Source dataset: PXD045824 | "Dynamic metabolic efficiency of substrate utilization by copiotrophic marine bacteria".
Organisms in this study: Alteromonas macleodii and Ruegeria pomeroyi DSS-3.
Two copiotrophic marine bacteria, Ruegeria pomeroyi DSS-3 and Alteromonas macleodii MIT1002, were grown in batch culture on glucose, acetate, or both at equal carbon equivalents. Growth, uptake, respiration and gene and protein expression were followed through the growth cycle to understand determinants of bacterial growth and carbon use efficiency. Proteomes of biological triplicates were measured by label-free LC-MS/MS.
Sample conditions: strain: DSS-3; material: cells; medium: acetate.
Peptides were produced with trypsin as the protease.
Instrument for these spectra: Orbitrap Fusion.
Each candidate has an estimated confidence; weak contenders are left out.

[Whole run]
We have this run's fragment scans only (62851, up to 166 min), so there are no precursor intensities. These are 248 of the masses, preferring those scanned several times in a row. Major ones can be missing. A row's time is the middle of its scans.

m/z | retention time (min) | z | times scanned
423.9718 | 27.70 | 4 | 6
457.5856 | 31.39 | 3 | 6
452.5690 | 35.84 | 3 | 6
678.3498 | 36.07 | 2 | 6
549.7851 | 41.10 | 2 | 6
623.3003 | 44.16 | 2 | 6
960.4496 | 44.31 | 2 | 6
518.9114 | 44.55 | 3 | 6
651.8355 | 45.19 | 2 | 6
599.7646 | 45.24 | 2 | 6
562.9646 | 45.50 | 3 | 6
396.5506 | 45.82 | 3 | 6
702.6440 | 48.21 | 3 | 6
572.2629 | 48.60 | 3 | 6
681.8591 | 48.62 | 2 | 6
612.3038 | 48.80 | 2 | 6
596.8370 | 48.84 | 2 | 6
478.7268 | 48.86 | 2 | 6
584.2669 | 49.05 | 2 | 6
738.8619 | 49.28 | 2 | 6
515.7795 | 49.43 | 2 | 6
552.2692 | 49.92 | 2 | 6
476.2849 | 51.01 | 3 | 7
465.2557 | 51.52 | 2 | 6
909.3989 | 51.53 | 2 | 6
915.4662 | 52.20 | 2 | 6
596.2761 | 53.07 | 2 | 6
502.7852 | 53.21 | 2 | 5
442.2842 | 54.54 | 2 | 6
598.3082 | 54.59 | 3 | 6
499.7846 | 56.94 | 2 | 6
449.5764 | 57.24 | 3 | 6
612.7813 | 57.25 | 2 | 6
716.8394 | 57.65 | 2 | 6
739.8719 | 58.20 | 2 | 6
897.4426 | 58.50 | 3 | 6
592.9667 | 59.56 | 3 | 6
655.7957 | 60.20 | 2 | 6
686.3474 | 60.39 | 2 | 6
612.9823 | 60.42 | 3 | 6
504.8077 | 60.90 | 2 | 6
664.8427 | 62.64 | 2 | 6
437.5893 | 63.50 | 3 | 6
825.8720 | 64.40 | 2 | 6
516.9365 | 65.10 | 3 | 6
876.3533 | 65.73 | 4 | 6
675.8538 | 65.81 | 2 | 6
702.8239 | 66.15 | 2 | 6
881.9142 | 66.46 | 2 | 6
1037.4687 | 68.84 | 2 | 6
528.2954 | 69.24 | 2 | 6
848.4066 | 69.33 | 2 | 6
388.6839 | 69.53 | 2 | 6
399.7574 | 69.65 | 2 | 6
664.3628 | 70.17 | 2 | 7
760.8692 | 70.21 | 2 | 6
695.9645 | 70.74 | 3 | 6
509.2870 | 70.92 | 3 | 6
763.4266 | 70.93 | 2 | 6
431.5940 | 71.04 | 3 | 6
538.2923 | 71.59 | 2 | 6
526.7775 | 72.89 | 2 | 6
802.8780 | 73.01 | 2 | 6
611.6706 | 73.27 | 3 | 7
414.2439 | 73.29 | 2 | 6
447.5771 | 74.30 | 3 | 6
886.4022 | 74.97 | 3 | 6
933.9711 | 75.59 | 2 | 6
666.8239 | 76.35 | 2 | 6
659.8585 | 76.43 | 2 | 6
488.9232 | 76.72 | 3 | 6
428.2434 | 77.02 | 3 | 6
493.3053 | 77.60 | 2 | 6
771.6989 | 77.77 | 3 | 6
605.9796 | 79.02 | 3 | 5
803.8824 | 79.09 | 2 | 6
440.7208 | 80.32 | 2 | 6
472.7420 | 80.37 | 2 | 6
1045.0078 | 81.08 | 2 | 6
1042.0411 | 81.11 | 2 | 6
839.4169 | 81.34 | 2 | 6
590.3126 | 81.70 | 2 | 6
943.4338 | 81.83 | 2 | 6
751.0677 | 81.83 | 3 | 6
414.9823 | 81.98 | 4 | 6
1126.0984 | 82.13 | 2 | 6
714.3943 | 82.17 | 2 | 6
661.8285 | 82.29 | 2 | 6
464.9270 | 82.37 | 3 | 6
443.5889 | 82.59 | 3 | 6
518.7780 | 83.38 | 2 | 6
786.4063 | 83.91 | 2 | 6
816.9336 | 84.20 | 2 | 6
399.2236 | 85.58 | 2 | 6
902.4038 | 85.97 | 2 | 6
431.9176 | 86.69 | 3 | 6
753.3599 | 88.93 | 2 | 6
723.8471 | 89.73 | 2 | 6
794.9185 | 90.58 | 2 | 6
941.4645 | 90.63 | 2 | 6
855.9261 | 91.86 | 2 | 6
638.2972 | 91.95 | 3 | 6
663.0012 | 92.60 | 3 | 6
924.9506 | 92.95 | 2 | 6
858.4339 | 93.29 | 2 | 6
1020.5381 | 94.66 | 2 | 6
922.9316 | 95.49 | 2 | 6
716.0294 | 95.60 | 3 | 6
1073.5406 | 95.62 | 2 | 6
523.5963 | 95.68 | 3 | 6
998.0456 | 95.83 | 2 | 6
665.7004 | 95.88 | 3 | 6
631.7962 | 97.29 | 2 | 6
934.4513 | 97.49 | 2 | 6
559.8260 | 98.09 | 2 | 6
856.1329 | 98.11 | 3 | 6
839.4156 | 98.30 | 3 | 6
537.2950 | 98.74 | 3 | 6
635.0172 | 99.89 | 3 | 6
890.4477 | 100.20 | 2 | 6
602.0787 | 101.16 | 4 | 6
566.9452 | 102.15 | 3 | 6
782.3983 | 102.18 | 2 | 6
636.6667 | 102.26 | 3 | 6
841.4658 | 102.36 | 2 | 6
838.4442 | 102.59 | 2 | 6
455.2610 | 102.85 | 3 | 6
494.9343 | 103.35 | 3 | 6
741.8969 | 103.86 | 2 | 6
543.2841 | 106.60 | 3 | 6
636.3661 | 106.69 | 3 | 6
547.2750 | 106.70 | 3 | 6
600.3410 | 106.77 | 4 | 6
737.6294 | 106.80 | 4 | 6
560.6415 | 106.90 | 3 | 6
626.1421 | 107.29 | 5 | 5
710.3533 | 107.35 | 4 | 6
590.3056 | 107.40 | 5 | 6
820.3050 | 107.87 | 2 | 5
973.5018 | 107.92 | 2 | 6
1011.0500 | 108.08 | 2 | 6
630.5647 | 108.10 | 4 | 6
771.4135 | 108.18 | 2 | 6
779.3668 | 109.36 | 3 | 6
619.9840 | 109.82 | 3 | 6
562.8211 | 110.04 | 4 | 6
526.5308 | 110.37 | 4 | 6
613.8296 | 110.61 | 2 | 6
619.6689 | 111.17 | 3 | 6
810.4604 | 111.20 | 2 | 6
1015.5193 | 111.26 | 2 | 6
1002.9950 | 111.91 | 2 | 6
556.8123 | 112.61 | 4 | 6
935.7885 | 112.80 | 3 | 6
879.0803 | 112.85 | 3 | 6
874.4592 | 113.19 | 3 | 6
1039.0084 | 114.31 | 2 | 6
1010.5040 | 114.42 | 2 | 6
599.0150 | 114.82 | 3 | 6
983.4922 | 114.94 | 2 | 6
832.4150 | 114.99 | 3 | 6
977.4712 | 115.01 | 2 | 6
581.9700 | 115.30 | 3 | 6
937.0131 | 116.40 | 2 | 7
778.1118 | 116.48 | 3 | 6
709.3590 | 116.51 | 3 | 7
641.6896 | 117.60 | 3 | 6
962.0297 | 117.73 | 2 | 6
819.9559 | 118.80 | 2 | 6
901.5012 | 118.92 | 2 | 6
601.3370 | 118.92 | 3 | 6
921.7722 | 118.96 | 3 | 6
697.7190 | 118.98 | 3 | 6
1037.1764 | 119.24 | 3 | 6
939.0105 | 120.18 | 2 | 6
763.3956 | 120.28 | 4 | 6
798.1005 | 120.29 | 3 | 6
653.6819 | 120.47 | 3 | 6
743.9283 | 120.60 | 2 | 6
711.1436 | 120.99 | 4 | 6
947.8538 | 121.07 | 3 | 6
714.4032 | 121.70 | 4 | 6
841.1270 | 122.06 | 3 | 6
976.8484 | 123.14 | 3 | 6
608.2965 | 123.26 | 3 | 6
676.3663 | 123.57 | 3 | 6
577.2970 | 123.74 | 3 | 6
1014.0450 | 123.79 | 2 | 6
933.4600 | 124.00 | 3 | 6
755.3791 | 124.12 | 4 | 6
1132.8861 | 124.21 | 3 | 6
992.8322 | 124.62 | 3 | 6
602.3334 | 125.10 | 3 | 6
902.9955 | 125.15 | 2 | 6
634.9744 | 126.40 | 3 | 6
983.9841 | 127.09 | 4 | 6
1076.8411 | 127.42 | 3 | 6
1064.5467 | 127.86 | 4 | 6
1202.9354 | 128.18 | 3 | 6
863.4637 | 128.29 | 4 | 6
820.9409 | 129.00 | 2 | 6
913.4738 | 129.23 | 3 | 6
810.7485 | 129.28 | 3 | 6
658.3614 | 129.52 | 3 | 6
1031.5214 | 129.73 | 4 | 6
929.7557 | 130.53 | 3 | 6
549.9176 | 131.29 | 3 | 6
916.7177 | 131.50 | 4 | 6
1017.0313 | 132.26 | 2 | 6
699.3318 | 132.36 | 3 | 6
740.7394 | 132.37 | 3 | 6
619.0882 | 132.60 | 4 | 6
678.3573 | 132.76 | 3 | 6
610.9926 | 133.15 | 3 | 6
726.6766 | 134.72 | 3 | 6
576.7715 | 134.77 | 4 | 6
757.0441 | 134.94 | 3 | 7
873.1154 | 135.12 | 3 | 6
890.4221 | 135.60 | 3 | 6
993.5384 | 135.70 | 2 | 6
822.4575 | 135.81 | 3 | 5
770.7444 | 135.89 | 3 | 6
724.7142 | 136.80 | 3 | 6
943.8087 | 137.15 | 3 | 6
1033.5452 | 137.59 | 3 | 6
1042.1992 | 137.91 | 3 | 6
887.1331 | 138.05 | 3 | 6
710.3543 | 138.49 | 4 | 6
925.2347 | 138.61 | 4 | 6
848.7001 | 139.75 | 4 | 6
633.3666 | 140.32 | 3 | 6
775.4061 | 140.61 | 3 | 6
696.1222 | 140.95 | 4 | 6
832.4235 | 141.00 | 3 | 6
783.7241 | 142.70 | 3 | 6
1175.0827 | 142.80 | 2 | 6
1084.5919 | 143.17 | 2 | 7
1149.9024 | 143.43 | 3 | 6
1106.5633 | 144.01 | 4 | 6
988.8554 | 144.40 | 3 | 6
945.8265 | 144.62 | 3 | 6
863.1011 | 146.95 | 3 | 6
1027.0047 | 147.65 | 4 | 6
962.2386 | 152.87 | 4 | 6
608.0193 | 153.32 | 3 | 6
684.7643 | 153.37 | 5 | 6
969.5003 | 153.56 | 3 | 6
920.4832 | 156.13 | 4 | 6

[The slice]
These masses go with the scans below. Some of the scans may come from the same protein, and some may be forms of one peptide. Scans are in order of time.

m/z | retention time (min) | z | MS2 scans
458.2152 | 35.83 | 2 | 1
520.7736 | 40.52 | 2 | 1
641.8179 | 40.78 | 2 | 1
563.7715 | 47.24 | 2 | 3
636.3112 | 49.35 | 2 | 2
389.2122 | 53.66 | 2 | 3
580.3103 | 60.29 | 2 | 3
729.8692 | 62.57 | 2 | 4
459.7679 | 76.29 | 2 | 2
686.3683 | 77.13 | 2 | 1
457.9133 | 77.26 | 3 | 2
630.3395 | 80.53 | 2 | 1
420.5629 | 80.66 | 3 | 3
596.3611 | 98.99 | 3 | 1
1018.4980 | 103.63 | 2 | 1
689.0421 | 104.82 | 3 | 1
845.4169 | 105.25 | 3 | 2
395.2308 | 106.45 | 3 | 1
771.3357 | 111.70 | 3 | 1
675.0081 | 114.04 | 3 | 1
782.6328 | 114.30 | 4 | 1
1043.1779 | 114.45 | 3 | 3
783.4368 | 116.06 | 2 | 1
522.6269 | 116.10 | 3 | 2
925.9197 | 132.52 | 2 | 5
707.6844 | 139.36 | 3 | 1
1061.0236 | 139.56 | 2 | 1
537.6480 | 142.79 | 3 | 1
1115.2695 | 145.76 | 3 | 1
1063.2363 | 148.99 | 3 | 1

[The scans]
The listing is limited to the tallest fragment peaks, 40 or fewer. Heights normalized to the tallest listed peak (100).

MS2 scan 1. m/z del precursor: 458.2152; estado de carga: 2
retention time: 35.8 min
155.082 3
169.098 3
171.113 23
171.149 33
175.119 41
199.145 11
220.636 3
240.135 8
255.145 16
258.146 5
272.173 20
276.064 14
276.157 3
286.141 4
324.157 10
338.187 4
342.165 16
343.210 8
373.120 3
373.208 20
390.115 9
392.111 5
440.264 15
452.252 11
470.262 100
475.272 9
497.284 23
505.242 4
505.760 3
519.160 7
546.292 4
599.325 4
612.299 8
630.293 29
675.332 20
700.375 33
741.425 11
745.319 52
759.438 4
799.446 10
Interpreted peaks: 276.157 (y2 +EK); 373.208 (y3 +P); 470.262 (y4 +P); 630.293 (y5 +C[Carbamidomethyl]); 745.319 (y6 +D); 171.113 (b2 +GI); 286.141 (b3 +D); 452.252 (y4-H2O); 258.146 (a3); 276.064 (int DC[Carbamidomethyl]); 324.157 (int PPE); 373.120 (int DC[Carbamidomethyl]P)
Sequence: GIDC[Carbamidomethyl]PPEK
Probability correct: 0.99
Other possibilities: n/a

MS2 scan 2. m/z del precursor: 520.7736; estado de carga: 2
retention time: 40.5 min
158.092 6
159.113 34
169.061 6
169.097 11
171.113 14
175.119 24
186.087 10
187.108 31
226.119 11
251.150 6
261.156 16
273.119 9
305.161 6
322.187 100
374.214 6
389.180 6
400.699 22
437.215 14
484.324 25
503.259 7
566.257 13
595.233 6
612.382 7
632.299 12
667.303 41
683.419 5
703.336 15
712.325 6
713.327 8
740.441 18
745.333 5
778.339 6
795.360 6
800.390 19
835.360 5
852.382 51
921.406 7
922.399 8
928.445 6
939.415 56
Interpreted peaks: 175.119 (y1 +R); 484.324 (y4 +PLV); 612.382 (y5 +Q); 683.419 (y6 +A); 740.441 (y7 +G); 158.092 (y1-NH3); 273.119 (a3)
Sequence: GDQGAQPLVR
Probability correct: 0.90
Other possibilities: n/a

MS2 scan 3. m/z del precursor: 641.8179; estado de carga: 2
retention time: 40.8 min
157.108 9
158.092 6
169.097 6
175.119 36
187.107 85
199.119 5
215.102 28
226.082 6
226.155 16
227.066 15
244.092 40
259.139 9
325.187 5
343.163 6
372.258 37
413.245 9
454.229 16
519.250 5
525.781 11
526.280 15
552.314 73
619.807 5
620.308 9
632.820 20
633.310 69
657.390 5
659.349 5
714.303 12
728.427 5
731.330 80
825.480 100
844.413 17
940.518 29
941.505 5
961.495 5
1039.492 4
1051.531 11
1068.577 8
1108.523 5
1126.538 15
Interpreted peaks: 175.119 (y1 +R); 552.314 (y4 +IYT); 1039.492 (y9); 1126.538 (y10 +S); 519.250 (b5); 731.330 (b7 +PD); 844.413 (b8 +I); 1108.523 (b10 +YT); 157.108 (y1-H2O); 158.092 (y1-NH3); 259.139 (y2-NH3); 714.303 (b7-NH3); 632.820 (p-H2O++); 633.310 (p-NH3++)
Sequence: RSTSSPDIYTR
Probability correct: 0.90
Other possibilities: n/a
Probable second peptide in the scan: DVQDPAGVEPKK [z=2] - 215.102 (b2); 343.163 (b3); 372.258 (y3); 657.390 (y6); 728.427 (y7); 825.480 (y8)

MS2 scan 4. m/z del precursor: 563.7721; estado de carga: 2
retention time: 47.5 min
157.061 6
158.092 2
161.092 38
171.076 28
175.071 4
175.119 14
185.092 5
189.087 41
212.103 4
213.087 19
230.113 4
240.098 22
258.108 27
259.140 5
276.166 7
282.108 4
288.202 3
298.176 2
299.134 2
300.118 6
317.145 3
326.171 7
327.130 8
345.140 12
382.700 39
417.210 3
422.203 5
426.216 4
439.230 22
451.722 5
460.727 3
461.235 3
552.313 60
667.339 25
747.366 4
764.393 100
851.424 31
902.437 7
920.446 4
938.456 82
Interpreted peaks: 175.119 (y1 +R); 276.166 (y2 +T); 439.230 (y3 +Y); 552.313 (y4 +I); 667.339 (y5 +D); 764.393 (y6 +P); 382.700 (y6++); 851.424 (y7 +S); 426.216 (y7++); 938.456 (y8 +S); 189.087 (b2 +ST); 158.092 (y1-NH3); 259.140 (y2-NH3); 422.203 (y3-NH3); 747.366 (y6-NH3); 417.210 (y7-H2O++); 920.446 (y8-H2O); 460.727 (y8-H2O++); 171.076 (b2-H2O); 258.108 (b3-H2O); 345.140 (b4-H2O); 161.092 (a2); 157.061 (int SS-H2O); 175.071 (int SS); 185.092 (int SP); 213.087 (int PD); 282.108 (int SPD-H2O); 300.118 (int SPD); 326.171 (int PDI)
Sequence: STSSPDIYTR
Probability correct: 0.99
Other possibilities: n/a

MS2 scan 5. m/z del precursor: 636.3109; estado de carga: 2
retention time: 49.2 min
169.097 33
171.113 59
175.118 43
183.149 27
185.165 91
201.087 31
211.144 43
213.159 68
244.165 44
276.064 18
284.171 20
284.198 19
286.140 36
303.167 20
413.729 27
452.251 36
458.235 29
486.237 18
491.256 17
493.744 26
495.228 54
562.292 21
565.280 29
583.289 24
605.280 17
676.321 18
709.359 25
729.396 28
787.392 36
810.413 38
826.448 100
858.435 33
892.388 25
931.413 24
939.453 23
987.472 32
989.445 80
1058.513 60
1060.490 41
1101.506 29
Against scan 1, this peptide measures about 356.19 Da heavier. Recurring here: that scan's b2 and b3. Moved by the same mass: that scan's y3 to 729.396 (y6 here), y4 to 826.448 (y7 here), y6 to 1101.506 (y9 here).
Interpreted peaks: 244.165 (y2 +PK); 729.396 (y6); 826.448 (y7 +P); 413.729 (y7++); 493.744 (y8++ +C[Carbamidomethyl]); 1101.506 (y9 +D); 171.113 (b2 +GI); 286.140 (b3 +D); 452.251 (int PPEK); 486.237 (int PEKM); 583.289 (int PPEKM)
Sequence: GIDC[Carbamidomethyl]PPEKMPK
Probability correct: 0.80
Other possibilities: other - 0.20
Probable second peptide in the scan: VLAEASEISSHK [z=2] - 213.159 (b2); 284.171 (y2); 284.198 (b3); 458.235 (y4); 787.392 (y7); 858.435 (y8); 987.472 (y9); 1058.513 (y10)

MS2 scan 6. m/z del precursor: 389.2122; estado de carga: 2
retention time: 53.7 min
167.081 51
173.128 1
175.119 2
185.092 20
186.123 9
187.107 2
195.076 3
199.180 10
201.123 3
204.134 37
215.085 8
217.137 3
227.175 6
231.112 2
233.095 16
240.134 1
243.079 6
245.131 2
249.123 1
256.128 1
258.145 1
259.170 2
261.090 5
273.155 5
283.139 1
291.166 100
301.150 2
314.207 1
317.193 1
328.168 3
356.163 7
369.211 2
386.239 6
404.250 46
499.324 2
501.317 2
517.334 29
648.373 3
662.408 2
Interpreted peaks: 204.134 (y2 +GK); 291.166 (y3 +S); 404.250 (y4 +L); 517.334 (y5 +L); 259.170 (y5++); 648.373 (y6 +M); 261.090 (b2 +EM); 186.123 (y2-H2O); 187.107 (y2-NH3); 273.155 (y3-H2O); 386.239 (y4-H2O); 499.324 (y5-H2O); 243.079 (b2-H2O); 356.163 (b3-H2O); 233.095 (a2); 173.128 (int LS-CO); 199.180 (int LL-CO); 201.123 (int LS); 217.137 (int ML-CO); 227.175 (int LL); 240.134 (int LSG-H2O); 245.131 (int ML); 258.145 (int LSG); 314.207 (int LLS)
Sequence: EMLLSGK
Probability correct: 0.99
Other possibilities: n/a

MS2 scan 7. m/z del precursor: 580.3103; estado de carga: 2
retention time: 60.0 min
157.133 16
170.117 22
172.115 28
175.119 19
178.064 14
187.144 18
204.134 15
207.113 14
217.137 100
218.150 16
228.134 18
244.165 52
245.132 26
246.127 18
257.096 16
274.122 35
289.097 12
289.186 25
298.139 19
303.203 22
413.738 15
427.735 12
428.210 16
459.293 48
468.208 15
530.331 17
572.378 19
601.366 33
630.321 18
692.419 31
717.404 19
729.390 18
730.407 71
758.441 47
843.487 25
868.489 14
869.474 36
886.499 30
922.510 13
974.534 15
Interpreted peaks: 218.150 (y2 +AK); 289.186 (y3 +A); 459.293 (y5 +GL); 572.378 (y6 +I); 758.441 (y8 +GE); 886.499 (y9 +Q); 274.122 (b2 +LC[Carbamidomethyl]); 868.489 (y9-H2O); 869.474 (y9-NH3); 246.127 (a2)
Sequence: LC[Carbamidomethyl]QGEIGLAAK
Probability correct: 0.99
Other possibilities: n/a

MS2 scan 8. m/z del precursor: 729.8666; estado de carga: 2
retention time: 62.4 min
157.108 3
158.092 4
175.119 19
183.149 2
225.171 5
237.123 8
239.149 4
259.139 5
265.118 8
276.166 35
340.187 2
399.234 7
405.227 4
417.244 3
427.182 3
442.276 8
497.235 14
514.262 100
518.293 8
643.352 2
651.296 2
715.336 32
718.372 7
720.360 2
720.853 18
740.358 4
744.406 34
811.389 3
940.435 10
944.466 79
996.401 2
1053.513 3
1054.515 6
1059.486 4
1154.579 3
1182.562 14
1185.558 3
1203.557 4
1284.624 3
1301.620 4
Interpreted peaks: 175.119 (y1 +R); 276.166 (y2 +T); 518.293 (y4 +IE); 718.372 (y6 +AE); 944.466 (y8 +PE); 1059.486 (y9 +D); 1301.620 (y11 +LE); 399.234 (b3 +RLE); 514.262 (b4 +D); 740.358 (b6 +PE); 811.389 (b7 +A); 940.435 (b8 +E); 1053.513 (b9 +I); 1182.562 (b10 +E); 157.108 (y1-H2O); 158.092 (y1-NH3); 259.139 (y2-NH3); 497.235 (b4-NH3); 720.360 (p-H2O++); 720.853 (p-NH3++); 427.182 (int PEAE); 1054.515 (b9 iso1)
Sequence: RLEDPEAEIETR via the M+1 peak
Probability correct: 0.90
Other possibilities: n/a

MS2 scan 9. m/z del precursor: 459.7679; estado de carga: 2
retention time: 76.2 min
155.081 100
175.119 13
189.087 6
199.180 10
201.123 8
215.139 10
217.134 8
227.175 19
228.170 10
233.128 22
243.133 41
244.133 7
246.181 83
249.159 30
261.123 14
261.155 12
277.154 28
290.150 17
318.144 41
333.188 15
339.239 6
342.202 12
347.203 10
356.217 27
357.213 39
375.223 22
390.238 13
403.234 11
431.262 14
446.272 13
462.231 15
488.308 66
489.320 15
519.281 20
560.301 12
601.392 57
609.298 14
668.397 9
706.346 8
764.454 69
Interpreted peaks: 246.181 (y2 +VK); 375.223 (y3 +E); 488.308 (y4 +L); 601.392 (y5 +I); 764.454 (y6 +Y); 431.262 (y7++ +P); 155.081 (b2 +GP); 318.144 (b3 +Y); 228.170 (y2-H2O); 357.213 (y3-H2O); 290.150 (a3); 199.180 (int IL-CO); 215.139 (int LE-CO); 227.175 (int IL); 233.128 (int PY-CO); 243.133 (int LE); 249.159 (int YI-CO); 261.123 (int PY); 277.154 (int YI); 342.202 (int LEV); 356.217 (int ILE); 390.238 (int YIL); 519.281 (int YILE)
Sequence: GPYILEVK
Probability correct: 0.99
Other possibilities: n/a

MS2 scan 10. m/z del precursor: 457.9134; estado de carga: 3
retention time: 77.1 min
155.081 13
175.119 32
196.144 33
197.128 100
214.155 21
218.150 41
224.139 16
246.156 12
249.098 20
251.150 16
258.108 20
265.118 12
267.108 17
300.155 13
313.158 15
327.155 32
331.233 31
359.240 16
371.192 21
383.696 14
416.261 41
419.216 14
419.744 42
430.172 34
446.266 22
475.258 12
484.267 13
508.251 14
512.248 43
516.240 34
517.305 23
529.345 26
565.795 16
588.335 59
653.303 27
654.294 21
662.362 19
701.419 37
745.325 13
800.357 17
Interpreted peaks: 218.150 (y2 +AK); 331.233 (y3 +L); 588.335 (y6 +AAD); 701.419 (y7 +L); 419.744 (y8++ +H); 484.267 (y9++ +E); 565.795 (y10++ +Y); 475.258 (y9-H2O++); 224.139 (b2-H2O); 516.240 (b4-H2O); 653.303 (b5-H2O); 654.294 (b5-NH3); 327.155 (b5-H2O++); 383.696 (b6-H2O++); 419.216 (b7-H2O++); 512.248 (b9-H2O++); 214.155 (a2); 249.098 (int EH-H2O); 251.150 (int HL); 258.108 (int AAD); 267.108 (int EH); 300.155 (int ADL); 371.192 (int LAAD); 430.172 (int YEH)
Sequence: QIYEHLAADLAK
Probability correct: 0.99
Other possibilities: n/a

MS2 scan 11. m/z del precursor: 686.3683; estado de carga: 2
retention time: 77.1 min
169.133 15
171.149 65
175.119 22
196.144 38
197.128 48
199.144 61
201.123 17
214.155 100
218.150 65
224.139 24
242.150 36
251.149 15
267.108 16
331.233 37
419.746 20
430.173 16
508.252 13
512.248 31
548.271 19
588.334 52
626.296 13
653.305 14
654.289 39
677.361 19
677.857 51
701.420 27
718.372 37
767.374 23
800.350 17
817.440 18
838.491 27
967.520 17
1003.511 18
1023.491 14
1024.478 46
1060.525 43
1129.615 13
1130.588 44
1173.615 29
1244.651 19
Same neutral mass as scan 10, in a different charge state and at about the same time. Recurring here: that scan's y2, y3, y6, y7 and y8++.
Interpreted peaks: 218.150 (y2 +AK); 331.233 (y3 +L); 588.334 (y6 +AAD); 701.420 (y7 +L); 419.746 (y8++ +H); 967.520 (y9 +E); 1130.588 (y10 +Y); 242.150 (b2 +QI); 201.123 (y2-NH3); 224.139 (b2-H2O); 653.305 (b5-H2O); 654.289 (b5-NH3); 767.374 (b6-NH3); 1023.491 (b9-H2O); 1024.478 (b9-NH3); 512.248 (b9-H2O++); 214.155 (a2); 677.361 (p-H2O++); 677.857 (p-NH3++); 251.149 (int HL); 267.108 (int EH); 430.173 (int YEH)
Sequence: QIYEHLAADLAK
Probability correct: 0.99
Other possibilities: n/a
Probable second peptide in the scan: VVIGGEVGLSDQAK [z=2] - 199.144 (b2); 548.271 (y5); 718.372 (y7); 817.440 (y8); 1003.511 (y10); 1060.525 (y11); 1173.615 (y12)

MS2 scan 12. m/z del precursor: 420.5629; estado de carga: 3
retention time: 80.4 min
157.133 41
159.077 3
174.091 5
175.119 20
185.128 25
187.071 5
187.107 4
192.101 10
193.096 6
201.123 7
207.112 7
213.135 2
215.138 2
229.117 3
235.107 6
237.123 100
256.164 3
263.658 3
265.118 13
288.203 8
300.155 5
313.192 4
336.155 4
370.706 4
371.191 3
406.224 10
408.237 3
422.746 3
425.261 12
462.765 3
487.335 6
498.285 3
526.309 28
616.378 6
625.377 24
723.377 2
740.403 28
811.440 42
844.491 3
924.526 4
Interpreted peaks: 175.119 (y1 +R); 288.203 (y2 +L); 425.261 (y3 +H); 213.135 (y3++); 526.309 (y4 +T); 263.658 (y4++); 625.377 (y5 +V); 313.192 (y5++); 740.403 (y6 +D); 370.706 (y6++); 811.440 (y7 +A); 406.224 (y7++); 924.526 (y8 +L); 462.765 (y8++); 498.285 (y9++ +A); 265.118 (b2 +TY); 336.155 (b3 +A); 408.237 (y3-NH3); 723.377 (y6-NH3); 237.123 (a2); 157.133 (int AL-CO); 159.077 (int AD-CO); 185.128 (int AL); 187.071 (int AD); 201.123 (int VT); 207.112 (int YA-CO); 235.107 (int YA); 256.164 (int ALA); 300.155 (int LAD); 371.191 (int ALAD)
Sequence: TYALADVTHLR
Probability correct: 0.99
Other possibilities: n/a

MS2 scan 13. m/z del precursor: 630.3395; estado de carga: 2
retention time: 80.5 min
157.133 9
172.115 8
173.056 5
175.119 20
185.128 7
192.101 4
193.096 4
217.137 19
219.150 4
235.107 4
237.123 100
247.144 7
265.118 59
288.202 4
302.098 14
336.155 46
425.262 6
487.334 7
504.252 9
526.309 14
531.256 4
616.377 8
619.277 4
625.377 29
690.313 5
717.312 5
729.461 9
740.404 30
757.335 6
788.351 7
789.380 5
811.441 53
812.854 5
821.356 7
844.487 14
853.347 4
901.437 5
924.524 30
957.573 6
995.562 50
The same neutral mass as scan 12, in a different charge state and at about the same time. The peaks in common include that scan's y1, y2, y3, y4, y5, y6, y7 and y8.
Interpreted peaks: 175.119 (y1 +R); 288.202 (y2 +L); 425.262 (y3 +H); 526.309 (y4 +T); 625.377 (y5 +V); 740.404 (y6 +D); 811.441 (y7 +A); 924.524 (y8 +L); 995.562 (y9 +A); 265.118 (b2 +TY); 336.155 (b3 +A); 237.123 (a2); 157.133 (int AL-CO); 185.128 (int AL); 235.107 (int YA)
Sequence: TYALADVTHLR
Probability correct: 0.99
Other possibilities: n/a

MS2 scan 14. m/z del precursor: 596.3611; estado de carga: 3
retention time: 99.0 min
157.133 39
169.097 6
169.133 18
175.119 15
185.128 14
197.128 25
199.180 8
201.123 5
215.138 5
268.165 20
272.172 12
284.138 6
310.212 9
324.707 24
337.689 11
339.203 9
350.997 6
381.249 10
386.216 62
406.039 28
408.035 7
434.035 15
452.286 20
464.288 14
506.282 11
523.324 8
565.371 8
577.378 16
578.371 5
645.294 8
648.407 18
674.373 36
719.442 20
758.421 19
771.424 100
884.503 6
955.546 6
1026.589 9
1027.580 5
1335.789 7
Interpreted peaks: 175.119 (y1 +R); 272.172 (y2 +P); 506.282 (y4 +PH); 674.373 (y6 +PA); 337.689 (y6++); 771.424 (y7 +P); 386.216 (y7++); 884.503 (y8 +L); 955.546 (y9 +A); 1026.589 (y10 +A); 1335.789 (y13 +PVI); 185.128 (b2 +AI); 381.249 (b4 +PV); 452.286 (b5 +A); 648.407 (b7 +PV); 157.133 (a2); 169.097 (int AP); 169.133 (int PV-CO); 197.128 (int PV); 268.165 (int PVA); 310.212 (int IPV); 464.288 (int PVAPV); 565.371 (int PVIAAL)
Sequence: AIPVAPVIAALPPAPHPR
Probability correct: 0.99
Other possibilities: n/a

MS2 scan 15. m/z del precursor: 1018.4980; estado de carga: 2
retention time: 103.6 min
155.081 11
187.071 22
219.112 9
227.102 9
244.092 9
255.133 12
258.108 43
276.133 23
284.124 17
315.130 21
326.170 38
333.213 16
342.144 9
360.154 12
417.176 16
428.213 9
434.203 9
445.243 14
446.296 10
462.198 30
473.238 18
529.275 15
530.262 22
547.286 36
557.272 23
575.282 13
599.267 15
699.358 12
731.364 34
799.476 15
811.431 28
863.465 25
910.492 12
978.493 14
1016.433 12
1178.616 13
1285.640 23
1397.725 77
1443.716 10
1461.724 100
Interpreted peaks: 333.213 (y3 +SVK); 446.296 (y4 +L); 863.465 (y8); 978.493 (y9 +D); 1178.616 (y11 +TV); 1461.724 (y14 +PGE); 731.364 (y14++); 187.071 (b2 +GE); 258.108 (b3 +A); 462.198 (b5 +FG); 575.282 (b6 +I); 1397.725 (y14-CH4SO); 1443.716 (y14-H2O); 557.272 (b6-H2O); 434.203 (a5); 547.286 (a6); 155.081 (int PG); 219.112 (int AF); 276.133 (int AFG); 284.124 (int PGE); 599.267 (int PGETVD)
Sequence: GEAFGIPGETVDGM[Oxidation]NVLSVK
Probability correct: 0.90
Other possibilities: n/a

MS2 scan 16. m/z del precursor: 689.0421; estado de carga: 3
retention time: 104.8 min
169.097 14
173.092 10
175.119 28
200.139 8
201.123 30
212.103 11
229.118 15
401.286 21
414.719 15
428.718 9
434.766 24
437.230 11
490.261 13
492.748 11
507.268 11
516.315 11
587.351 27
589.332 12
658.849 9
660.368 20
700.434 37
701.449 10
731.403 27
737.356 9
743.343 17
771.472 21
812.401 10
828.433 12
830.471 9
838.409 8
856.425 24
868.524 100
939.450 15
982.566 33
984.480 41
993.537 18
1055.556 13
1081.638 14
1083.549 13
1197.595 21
Interpreted peaks: 175.119 (y1 +R); 401.286 (y3 +LL); 516.315 (y4 +D); 587.351 (y5 +A); 700.434 (y6 +L); 771.472 (y7 +A); 868.524 (y8 +P); 434.766 (y8++); 982.566 (y9 +N); 1081.638 (y10 +V); 173.092 (b2 +AT); 743.343 (b7); 856.425 (b8 +L); 428.718 (b8++); 984.480 (b9 +Q); 492.748 (b9++); 1083.549 (b10 +V); 1197.595 (b11 +N); 838.409 (b8-H2O); 828.433 (a8); 1055.556 (a10); 169.097 (int PA); 201.123 (int DL-CO); 212.103 (int NP); 229.118 (int DL)
Sequence: ATNGRENLQVNPALADLLR
Probability correct: 0.99
Other possibilities: n/a

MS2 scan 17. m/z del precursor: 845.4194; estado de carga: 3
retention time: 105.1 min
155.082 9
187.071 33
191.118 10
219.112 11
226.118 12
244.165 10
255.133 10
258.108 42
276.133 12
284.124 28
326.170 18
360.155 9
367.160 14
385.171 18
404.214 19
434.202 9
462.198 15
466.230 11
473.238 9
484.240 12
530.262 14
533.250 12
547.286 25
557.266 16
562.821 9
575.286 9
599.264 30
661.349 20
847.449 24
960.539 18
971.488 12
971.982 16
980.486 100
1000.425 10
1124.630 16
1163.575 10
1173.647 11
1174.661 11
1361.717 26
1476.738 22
Relative to scan 15, the neutral mass is about 498.25 Da heavier. The peaks in common include scan 15's b2, b3, b5 and b6. Shifted by that mass, divided by the ion's charge: that scan's y8 to 1361.717 (y13 here), y9 to 1476.738 (y14 here), y14++ to 980.486 (y19++ here).
Interpreted peaks: 404.214 (y4); 533.250 (y5 +E); 661.349 (y6 +K); 847.449 (y8 +SV); 960.539 (y9 +L); 1173.647 (y11 +NV); 1361.717 (y13 +GM); 1476.738 (y14 +D); 980.486 (y19++); 187.071 (b2 +GE); 258.108 (b3 +A); 462.198 (b5 +FG); 575.286 (b6 +I); 971.488 (y19-H2O++); 971.982 (y19-NH3++); 557.266 (b6-H2O); 434.202 (a5); 547.286 (a6); 155.082 (int PG); 191.118 (int AF-CO); 219.112 (int AF); 276.133 (int AFG); 284.124 (int PGE); 385.171 (int PGET); 484.240 (int PGETV); 599.264 (int PGETVD); 1174.661 (y11 iso1)
Sequence: GEAFGIPGETVDGMNVLSVKEAGEK
Probability correct: 0.99
Other possibilities: n/a

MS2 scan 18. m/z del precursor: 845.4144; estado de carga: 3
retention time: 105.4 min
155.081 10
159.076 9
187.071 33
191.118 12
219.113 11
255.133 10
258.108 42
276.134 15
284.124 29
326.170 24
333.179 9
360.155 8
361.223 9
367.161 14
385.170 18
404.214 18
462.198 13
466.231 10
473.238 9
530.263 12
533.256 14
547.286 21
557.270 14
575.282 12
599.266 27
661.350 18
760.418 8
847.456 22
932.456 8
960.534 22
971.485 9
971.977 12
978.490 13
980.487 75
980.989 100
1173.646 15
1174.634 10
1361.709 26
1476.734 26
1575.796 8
The same precursor as scan 17 and at about the same time. Recurring here: that scan's y5, y6, y8, y9, y11, y13, y14 and y19++.
Interpreted peaks: 333.179 (y3 +GEK); 404.214 (y4 +A); 533.256 (y5 +E); 661.350 (y6 +K); 760.418 (y7 +V); 847.456 (y8 +S); 960.534 (y9 +L); 1173.646 (y11 +NV); 1361.709 (y13 +GM); 1476.734 (y14 +D); 1575.796 (y15 +V); 980.487 (y19++); 187.071 (b2 +GE); 258.108 (b3 +A); 462.198 (b5 +FG); 575.282 (b6 +I); 971.485 (y19-H2O++); 971.977 (y19-NH3++); 557.270 (b6-H2O); 159.076 (a2); 547.286 (a6); 155.081 (int PG); 191.118 (int AF-CO); 219.113 (int AF); 276.134 (int AFG); 284.124 (int PGE); 385.170 (int PGET); 599.266 (int PGETVD); 980.989 (y19++ iso1)
Sequence: GEAFGIPGETVDGMNVLSVKEAGEK
Probability correct: 0.90
Other possibilities: n/a

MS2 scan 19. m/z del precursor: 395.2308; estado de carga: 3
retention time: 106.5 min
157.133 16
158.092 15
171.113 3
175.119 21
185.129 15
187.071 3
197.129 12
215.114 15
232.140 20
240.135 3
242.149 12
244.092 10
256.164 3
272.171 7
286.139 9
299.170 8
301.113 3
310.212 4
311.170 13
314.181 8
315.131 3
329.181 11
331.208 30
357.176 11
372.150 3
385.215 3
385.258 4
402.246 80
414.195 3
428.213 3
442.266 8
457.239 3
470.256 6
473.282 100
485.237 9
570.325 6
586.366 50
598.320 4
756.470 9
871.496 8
Interpreted peaks: 175.119 (y1 +R); 232.140 (y2 +G); 331.208 (y3 +V); 402.246 (y4 +A); 473.282 (y5 +A); 586.366 (y6 +L); 756.470 (y8 +GI); 871.496 (y9 +D); 242.149 (b3 +GAI); 428.213 (b5 +AD); 485.237 (b6 +G); 598.320 (b7 +I); 158.092 (y1-NH3); 215.114 (y2-NH3); 314.181 (y3-NH3); 385.215 (y4-NH3); 457.239 (a6); 570.325 (a7); 157.133 (int AI-CO); 171.113 (int GI); 185.129 (int AI); 187.071 (int AD); 244.092 (int ADG); 256.164 (int AIA); 286.139 (int DGI); 299.170 (int AAVG); 357.176 (int IADG)
Sequence: GAIADGILAAVGR
Probability correct: 0.99
Other possibilities: n/a

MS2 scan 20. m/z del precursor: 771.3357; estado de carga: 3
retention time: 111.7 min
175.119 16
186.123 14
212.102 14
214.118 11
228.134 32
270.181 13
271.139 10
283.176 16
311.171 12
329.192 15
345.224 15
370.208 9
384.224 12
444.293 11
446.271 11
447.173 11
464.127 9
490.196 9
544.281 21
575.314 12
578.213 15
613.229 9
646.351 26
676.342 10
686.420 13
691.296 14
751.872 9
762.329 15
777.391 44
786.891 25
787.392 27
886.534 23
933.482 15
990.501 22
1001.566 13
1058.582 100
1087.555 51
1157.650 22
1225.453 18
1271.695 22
Interpreted peaks: 175.119 (y1 +R); 446.271 (y4 +LTG); 575.314 (y5 +E); 646.351 (y6 +A); 777.391 (y7 +M); 933.482 (y9 +GV); 990.501 (y10 +G); 1087.555 (y11 +P); 544.281 (y11++); 447.173 (b4); 578.213 (b5 +M); 691.296 (b6 +L); 762.329 (b7 +A); 490.196 (b9++ +C[Carbamidomethyl]G); 1225.453 (b11 +MD); 613.229 (b11++); 212.102 (int PGG); 214.118 (int GGV); 311.171 (int PGGV); 464.127 (int C[Carbamidomethyl]GMD)
Sequence: DHGHMLAC[Carbamidomethyl]GMDPGGVMAELTGR
Probability correct: 0.99
Other possibilities: n/a
Probable second peptide in the scan: GVINVGDSIEIVGIR [z=2] - 270.181 (b3); 345.224 (y3); 384.224 (b4); 444.293 (y4); 686.420 (y6); 886.534 (y8); 1001.566 (y9); 1058.582 (y10); 1157.650 (y11); 1271.695 (y12)

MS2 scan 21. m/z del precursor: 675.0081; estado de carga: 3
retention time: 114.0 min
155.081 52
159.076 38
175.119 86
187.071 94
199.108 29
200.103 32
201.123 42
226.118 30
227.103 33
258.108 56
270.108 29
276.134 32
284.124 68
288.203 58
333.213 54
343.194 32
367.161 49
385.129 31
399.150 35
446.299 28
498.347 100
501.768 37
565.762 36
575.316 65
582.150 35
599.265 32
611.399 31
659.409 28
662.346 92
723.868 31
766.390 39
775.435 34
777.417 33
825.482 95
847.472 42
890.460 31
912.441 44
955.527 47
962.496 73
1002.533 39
Interpreted peaks: 333.213 (y3 +SVK); 446.299 (y4 +L); 659.409 (y6 +NV); 847.472 (y8 +GM); 962.496 (y9 +D); 187.071 (b2 +GE); 258.108 (b3 +A); 159.076 (a2); 276.134 (int AFG); 284.124 (int PGE); 599.265 (int PGETVD)
Sequence: GEAFGIPGETVDGMNVLSVK via the M+3 peak
Probability correct: 0.90
Other possibilities: n/a

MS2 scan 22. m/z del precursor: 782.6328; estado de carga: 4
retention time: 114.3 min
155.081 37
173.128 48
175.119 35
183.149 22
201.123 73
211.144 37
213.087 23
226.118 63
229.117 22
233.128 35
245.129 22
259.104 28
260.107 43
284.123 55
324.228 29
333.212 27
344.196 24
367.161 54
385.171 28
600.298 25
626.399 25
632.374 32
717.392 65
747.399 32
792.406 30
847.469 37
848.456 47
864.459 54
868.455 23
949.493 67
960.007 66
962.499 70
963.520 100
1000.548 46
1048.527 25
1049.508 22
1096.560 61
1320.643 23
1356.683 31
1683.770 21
Interpreted peaks: 333.212 (y3 +SVK); 847.469 (y8); 962.499 (y9 +D)
Sequence: STSSPDIYTRGEAFGIPGETVDGMNVLSVK
Probability correct: 0.60
Other possibilities: other - 0.40

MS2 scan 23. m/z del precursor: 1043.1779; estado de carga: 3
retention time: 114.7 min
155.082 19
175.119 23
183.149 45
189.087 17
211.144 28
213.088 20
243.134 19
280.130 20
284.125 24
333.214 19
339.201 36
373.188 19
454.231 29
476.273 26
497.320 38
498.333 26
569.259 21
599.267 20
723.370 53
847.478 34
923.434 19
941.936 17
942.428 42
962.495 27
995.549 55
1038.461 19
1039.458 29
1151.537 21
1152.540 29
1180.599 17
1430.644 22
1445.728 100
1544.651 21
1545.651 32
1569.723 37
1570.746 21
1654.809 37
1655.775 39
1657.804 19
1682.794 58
Interpreted peaks: 333.214 (y3 +SVK); 847.478 (y8); 962.495 (y9 +D); 1445.728 (y14); 723.370 (y14++); 189.087 (b2 +ST); 1569.723 (b15); 1682.794 (b16 +I); 1654.809 (a16); 284.125 (int PGE); 599.267 (int PGETVD)
Sequence: STSSPDIYTRGEAFGIPGETVDGMNVLSVK
Probability correct: 0.60
Other possibilities: other - 0.40
Probable second peptide in the scan: EAPLQDDYIDC[Carbamidomethyl]WTSLEK [z=2] - 476.273 (y4); 923.434 (y7); 1038.461 (y8); 1151.537 (y9); 1544.651 (y12)

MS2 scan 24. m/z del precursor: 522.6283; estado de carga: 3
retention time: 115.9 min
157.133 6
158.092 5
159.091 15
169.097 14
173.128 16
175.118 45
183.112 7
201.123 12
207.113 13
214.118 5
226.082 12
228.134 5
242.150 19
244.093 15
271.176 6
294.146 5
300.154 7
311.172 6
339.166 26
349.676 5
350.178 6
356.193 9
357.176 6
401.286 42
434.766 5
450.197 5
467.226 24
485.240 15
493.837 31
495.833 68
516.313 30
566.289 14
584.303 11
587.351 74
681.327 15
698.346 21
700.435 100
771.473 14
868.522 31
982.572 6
Relative to scan 16, this peptide measures about 499.24 Da lighter. Recurring here: scan 16's y3, y4, y5, y6, y7, y8, y8++ and y9. Shifted by that mass: that scan's b8 to 357.176 (b3 here), b9 to 485.240 (b4 here), b10 to 584.303 (b5 here), b11 to 698.346 (b6 here).
Interpreted peaks: 175.118 (y1 +R); 401.286 (y3 +LL); 516.313 (y4 +D); 587.351 (y5 +A); 700.435 (y6 +L); 771.473 (y7 +A); 868.522 (y8 +P); 434.766 (y8++); 982.572 (y9 +N); 244.093 (b2 +EN); 357.176 (b3 +L); 485.240 (b4 +Q); 584.303 (b5 +V); 698.346 (b6 +N); 158.092 (y1-NH3); 271.176 (y2-NH3); 226.082 (b2-H2O); 339.166 (b3-H2O); 467.226 (b4-H2O); 566.289 (b5-H2O); 169.097 (int PA); 214.118 (int VN); 228.134 (int NL); 242.150 (int LQ); 300.154 (int LAD); 311.172 (int VNP); 356.193 (int NLQ)
Sequence: ENLQVNPALADLLR
Probability correct: 0.99
Other possibilities: n/a

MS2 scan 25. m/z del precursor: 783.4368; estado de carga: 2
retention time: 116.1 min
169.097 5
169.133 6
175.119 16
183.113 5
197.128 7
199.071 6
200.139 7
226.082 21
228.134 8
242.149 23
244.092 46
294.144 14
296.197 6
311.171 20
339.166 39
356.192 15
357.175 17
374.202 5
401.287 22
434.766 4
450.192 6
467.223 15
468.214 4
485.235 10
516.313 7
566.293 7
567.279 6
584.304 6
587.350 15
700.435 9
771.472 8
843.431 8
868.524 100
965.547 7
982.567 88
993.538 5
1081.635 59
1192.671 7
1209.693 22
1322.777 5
The same neutral mass as scan 24, at another charge and at about the same time. Shared peaks include that scan's y3, y4, y5, y6, y7, y8, y8++ and y9.
Interpreted peaks: 175.119 (y1 +R); 401.287 (y3 +LL); 516.313 (y4 +D); 587.350 (y5 +A); 700.435 (y6 +L); 771.472 (y7 +A); 868.524 (y8 +P); 434.766 (y8++); 982.567 (y9 +N); 1081.635 (y10 +V); 1209.693 (y11 +Q); 1322.777 (y12 +L); 244.092 (b2 +EN); 357.175 (b3 +L); 485.235 (b4 +Q); 584.304 (b5 +V); 965.547 (y9-NH3); 1192.671 (y11-NH3); 226.082 (b2-H2O); 339.166 (b3-H2O); 467.223 (b4-H2O); 566.293 (b5-H2O); 567.279 (b5-NH3); 169.097 (int PA); 200.139 (int NL-CO); 228.134 (int NL); 242.149 (int LQ); 311.171 (int VNP); 356.192 (int NLQ)
Sequence: ENLQVNPALADLLR
Probability correct: 0.99
Other possibilities: n/a

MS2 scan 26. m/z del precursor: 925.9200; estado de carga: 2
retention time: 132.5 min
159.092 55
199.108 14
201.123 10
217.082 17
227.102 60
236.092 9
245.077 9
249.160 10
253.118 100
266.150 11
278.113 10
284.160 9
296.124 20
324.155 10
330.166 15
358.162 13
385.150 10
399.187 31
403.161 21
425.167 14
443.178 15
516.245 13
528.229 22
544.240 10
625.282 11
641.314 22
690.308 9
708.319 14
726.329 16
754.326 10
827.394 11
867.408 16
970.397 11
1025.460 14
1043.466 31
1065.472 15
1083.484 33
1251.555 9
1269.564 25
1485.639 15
Interpreted peaks: 253.118 (y2 +YA); 217.082 (b2 +ES); 443.178 (b4 +PE); 726.329 (b7 +PSV); 970.397 (b9 +DE); 1083.484 (b10 +L); 1269.564 (b11 +W); 1485.639 (b13 +TD); 296.124 (b3-H2O); 425.167 (b4-H2O); 708.319 (b7-H2O); 1065.472 (b10-H2O); 1251.555 (b11-H2O); 199.108 (int PE-CO); 227.102 (int PE); 245.077 (int DE); 266.150 (int PSV-H2O); 284.160 (int PSV); 324.155 (int PEP); 330.166 (int TDI); 358.162 (int DEL); 385.150 (int WTD-H2O); 399.187 (int PSVD); 403.161 (int WTD); 516.245 (int LWTD); 528.229 (int PSVDE); 544.240 (int DELW); 625.282 (int PEPSVD); 641.314 (int PSVDEL); 159.092 (imm. W)
Sequence: ESPEPSVDELWTDIYA
Probability correct: 0.99
Other possibilities: n/a

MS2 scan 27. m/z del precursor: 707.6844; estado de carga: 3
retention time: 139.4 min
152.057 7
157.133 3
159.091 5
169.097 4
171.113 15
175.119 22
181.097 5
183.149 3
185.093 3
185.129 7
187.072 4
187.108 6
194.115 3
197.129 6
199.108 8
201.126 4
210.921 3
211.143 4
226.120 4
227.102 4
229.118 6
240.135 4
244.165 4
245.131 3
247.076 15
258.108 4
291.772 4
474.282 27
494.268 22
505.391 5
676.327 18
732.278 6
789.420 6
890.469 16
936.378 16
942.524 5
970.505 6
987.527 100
Interpreted peaks: 175.119 (y1 +R); 474.282 (y3 +WL); 789.420 (y6 +LSD); 890.469 (y7 +T); 987.527 (y8 +P); 494.268 (y8++); 247.076 (b2 +MD); 936.378 (b9); 970.505 (y8-NH3); 171.113 (int PT-CO); 181.097 (int PT-H2O); 187.072 (int EG); 197.129 (int VP); 199.108 (int PT); 201.126 (int LS); 229.118 (int VE); 258.108 (int EGA); 159.091 (imm. W)
Sequence: MDVEGAEFGVVPTLSDWLR
Probability correct: 0.90
Other possibilities: n/a

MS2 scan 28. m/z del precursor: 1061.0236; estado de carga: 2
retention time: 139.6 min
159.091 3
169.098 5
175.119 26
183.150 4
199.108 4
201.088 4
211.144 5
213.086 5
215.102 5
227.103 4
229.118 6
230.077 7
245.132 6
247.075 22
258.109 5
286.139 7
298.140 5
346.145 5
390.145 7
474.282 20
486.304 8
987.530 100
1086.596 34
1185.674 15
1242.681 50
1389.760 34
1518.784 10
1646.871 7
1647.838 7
The same neutral mass as scan 27, in a different charge state and at about the same time. The peaks in common include scan 27's b2, y1, y3 and y8.
Interpreted peaks: 175.119 (y1 +R); 474.282 (y3 +WL); 987.530 (y8); 1086.596 (y9 +V); 1185.674 (y10 +V); 1242.681 (y11 +G); 1389.760 (y12 +F); 1518.784 (y13 +E); 1646.871 (y15 +GA); 247.075 (b2 +MD); 346.145 (b3 +V); 199.108 (int PT); 201.088 (int AE); 215.102 (int DV); 229.118 (int VE); 258.109 (int EGA); 286.139 (int VEG); 159.091 (imm. W)
Sequence: MDVEGAEFGVVPTLSDWLR
Probability correct: 0.99
Other possibilities: n/a

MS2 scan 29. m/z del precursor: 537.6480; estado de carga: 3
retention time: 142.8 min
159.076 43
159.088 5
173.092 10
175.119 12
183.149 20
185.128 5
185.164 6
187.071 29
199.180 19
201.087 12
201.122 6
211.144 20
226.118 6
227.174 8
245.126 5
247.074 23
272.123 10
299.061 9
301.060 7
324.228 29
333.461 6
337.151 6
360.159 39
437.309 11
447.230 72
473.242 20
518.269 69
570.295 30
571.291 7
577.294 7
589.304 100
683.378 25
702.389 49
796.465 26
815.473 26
Interpreted peaks: 175.119 (y1 +R); 447.230 (y4 +GQS); 518.269 (y5 +A); 589.304 (y6 +A); 702.389 (y7 +L); 815.473 (y8 +L); 247.074 (b2 +MD); 360.159 (b3 +I); 473.242 (b4 +I); 570.295 (b5 +P); 683.378 (b6 +I); 796.465 (b7 +L); 245.126 (y2-NH3); 571.291 (y6-H2O); 183.149 (int IP-CO); 185.128 (int LA); 199.180 (int II-CO); 211.144 (int IP); 227.174 (int II); 324.228 (int IIP); 437.309 (int IIPI)
Sequence: MDIIPILLLAAGQSR
Probability correct: 0.99
Other possibilities: n/a

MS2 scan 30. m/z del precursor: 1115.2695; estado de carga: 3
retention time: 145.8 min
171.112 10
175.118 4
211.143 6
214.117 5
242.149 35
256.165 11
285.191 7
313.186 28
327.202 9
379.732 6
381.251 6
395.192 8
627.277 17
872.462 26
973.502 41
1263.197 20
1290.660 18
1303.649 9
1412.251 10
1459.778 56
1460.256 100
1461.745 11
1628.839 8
Interpreted peaks: 175.118 (y1 +R); 379.732 (y6++); 1628.839 (y14); 872.462 (y15++ +D); 1459.778 (y27++); 171.112 (b2 +AV); 242.149 (b3 +A); 313.186 (b4 +A); 285.191 (a4); 256.165 (int AAL); 395.192 (int PPEA)
Sequence: AVAALPPEAPAAMILLADLPDLTESDLNTVRR
Probability correct: 0.90
Other possibilities: n/a

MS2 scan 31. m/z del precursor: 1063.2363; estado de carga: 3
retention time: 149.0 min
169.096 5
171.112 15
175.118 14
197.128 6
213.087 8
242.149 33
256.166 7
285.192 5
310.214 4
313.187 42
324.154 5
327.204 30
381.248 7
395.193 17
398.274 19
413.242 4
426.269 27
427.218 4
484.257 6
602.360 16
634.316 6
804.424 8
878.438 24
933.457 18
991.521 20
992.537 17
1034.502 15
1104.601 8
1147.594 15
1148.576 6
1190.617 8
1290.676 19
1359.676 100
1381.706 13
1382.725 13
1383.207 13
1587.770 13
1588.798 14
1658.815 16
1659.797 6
Compared with scan 30, the neutral mass is about 156.10 Da lighter. Recurring here: scan 30's b2, b3, b4 and y1. Shifted by that mass, divided by the ion's charge: scan 30's y27++ to 1381.706 (y26++ here).
Interpreted peaks: 175.118 (y1 +R); 602.360 (y5); 804.424 (y7 +SD); 933.457 (y8 +E); 1034.502 (y9 +T); 1147.594 (y10 +L); 1359.676 (y12 +PD); 1587.770 (y14 +DL); 1658.815 (y15 +A); 1381.706 (y26++); 171.112 (b2 +AV); 242.149 (b3 +A); 313.187 (b4 +A); 426.269 (b5 +L); 1190.617 (b13); 285.192 (a4); 398.274 (a5); 169.096 (int AP); 213.087 (int PD); 256.166 (int AAL); 324.154 (int PPE); 395.193 (int PPEA); 427.218 (int PDLT); 484.257 (int PAAMI)
Sequence: AVAALPPEAPAAMILLADLPDLTESDLNTVR
Probability correct: 0.90
Other possibilities: n/a

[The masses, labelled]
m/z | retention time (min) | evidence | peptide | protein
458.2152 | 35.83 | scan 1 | GIDC[Carbamidomethyl]PPEK | rnd
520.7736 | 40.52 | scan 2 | GDQGAQPLVR | MobA-like NTP transferase domain-containing protein (Q5LSY7)
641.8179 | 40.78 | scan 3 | RSTSSPDIYTR | pdhA
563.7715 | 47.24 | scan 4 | STSSPDIYTR | pdhA
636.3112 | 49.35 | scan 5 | GIDC[Carbamidomethyl]PPEKMPK (uncertain) | rnd, if the peptide is right
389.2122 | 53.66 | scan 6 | EMLLSGK | pdhA
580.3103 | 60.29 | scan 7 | LC[Carbamidomethyl]QGEIGLAAK | rnd
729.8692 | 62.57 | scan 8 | RLEDPEAEIETR via the M+1 peak | Transcriptional regulator, LacI family (Q5LM80)
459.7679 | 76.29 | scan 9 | GPYILEVK | pdhA
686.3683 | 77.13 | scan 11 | QIYEHLAADLAK | rnd
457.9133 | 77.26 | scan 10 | QIYEHLAADLAK | rnd
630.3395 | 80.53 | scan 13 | TYALADVTHLR | rnd
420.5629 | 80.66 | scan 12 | TYALADVTHLR | rnd
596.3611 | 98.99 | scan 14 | AIPVAPVIAALPPAPHPR | MobA-like NTP transferase domain-containing protein (Q5LSY7)
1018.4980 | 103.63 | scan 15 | GEAFGIPGETVDGM[Oxidation]NVLSVK | pdhA
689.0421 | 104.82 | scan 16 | ATNGRENLQVNPALADLLR | rnd
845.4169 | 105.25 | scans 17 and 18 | GEAFGIPGETVDGMNVLSVKEAGEK | pdhA
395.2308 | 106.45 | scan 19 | GAIADGILAAVGR | rnd
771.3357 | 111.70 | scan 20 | DHGHMLAC[Carbamidomethyl]GMDPGGVMAELTGR | pdhA
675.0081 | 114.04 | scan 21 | GEAFGIPGETVDGMNVLSVK via the M+3 peak | pdhA
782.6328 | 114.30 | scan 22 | STSSPDIYTRGEAFGIPGETVDGMNVLSVK (uncertain) | pdhA, if the peptide is right
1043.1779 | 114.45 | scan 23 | STSSPDIYTRGEAFGIPGETVDGMNVLSVK (uncertain) | pdhA, if the peptide is right
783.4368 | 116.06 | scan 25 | ENLQVNPALADLLR | rnd
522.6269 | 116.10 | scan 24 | ENLQVNPALADLLR | rnd
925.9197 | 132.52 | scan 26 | ESPEPSVDELWTDIYA | pdhA
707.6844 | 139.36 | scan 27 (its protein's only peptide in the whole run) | MDVEGAEFGVVPTLSDWLR | Methyltransferase, FkbM family (Q5LQZ1) (rests on one peptide)
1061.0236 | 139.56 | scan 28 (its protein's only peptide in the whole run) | MDVEGAEFGVVPTLSDWLR | Methyltransferase, FkbM family (Q5LQZ1) (rests on one peptide)
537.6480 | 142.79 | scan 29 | MDIIPILLLAAGQSR | MobA-like NTP transferase domain-containing protein (Q5LSY7)
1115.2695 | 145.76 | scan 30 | AVAALPPEAPAAMILLADLPDLTESDLNTVRR | MobA-like NTP transferase domain-containing protein (Q5LSY7)
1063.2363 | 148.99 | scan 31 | AVAALPPEAPAAMILLADLPDLTESDLNTVR | MobA-like NTP transferase domain-containing protein (Q5LSY7)

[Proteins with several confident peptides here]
- Scans 1, 7, 10, 11, 12, 13, 16, 19, 24 and 25: 7 peptides of Ribonuclease D (rnd, Q5LRG1). These scans cover residues 153-175, 273-293, 297-315 and 366-376 of its 385 residues. Scan 5 may belong here too.
- Scans 2, 14, 29, 30 and 31: 5 peptides of MobA-like NTP transferase domain-containing protein (SPO1627, Q5LSY7). These scans cover residues 1-15, 40-57, 85-116 and 155-164 of its 198 residues.
- Scans 3, 4, 6, 9, 15, 17, 18, 20, 21 and 26: 8 peptides of Pyruvate dehydrogenase E1 component subunit alpha (pdhA, Q5LR89). These scans cover residues 77-98, 194-229, 239-246, 282-288 and 315-330 of its 330 residues. Scans 22 and 23 may belong here too.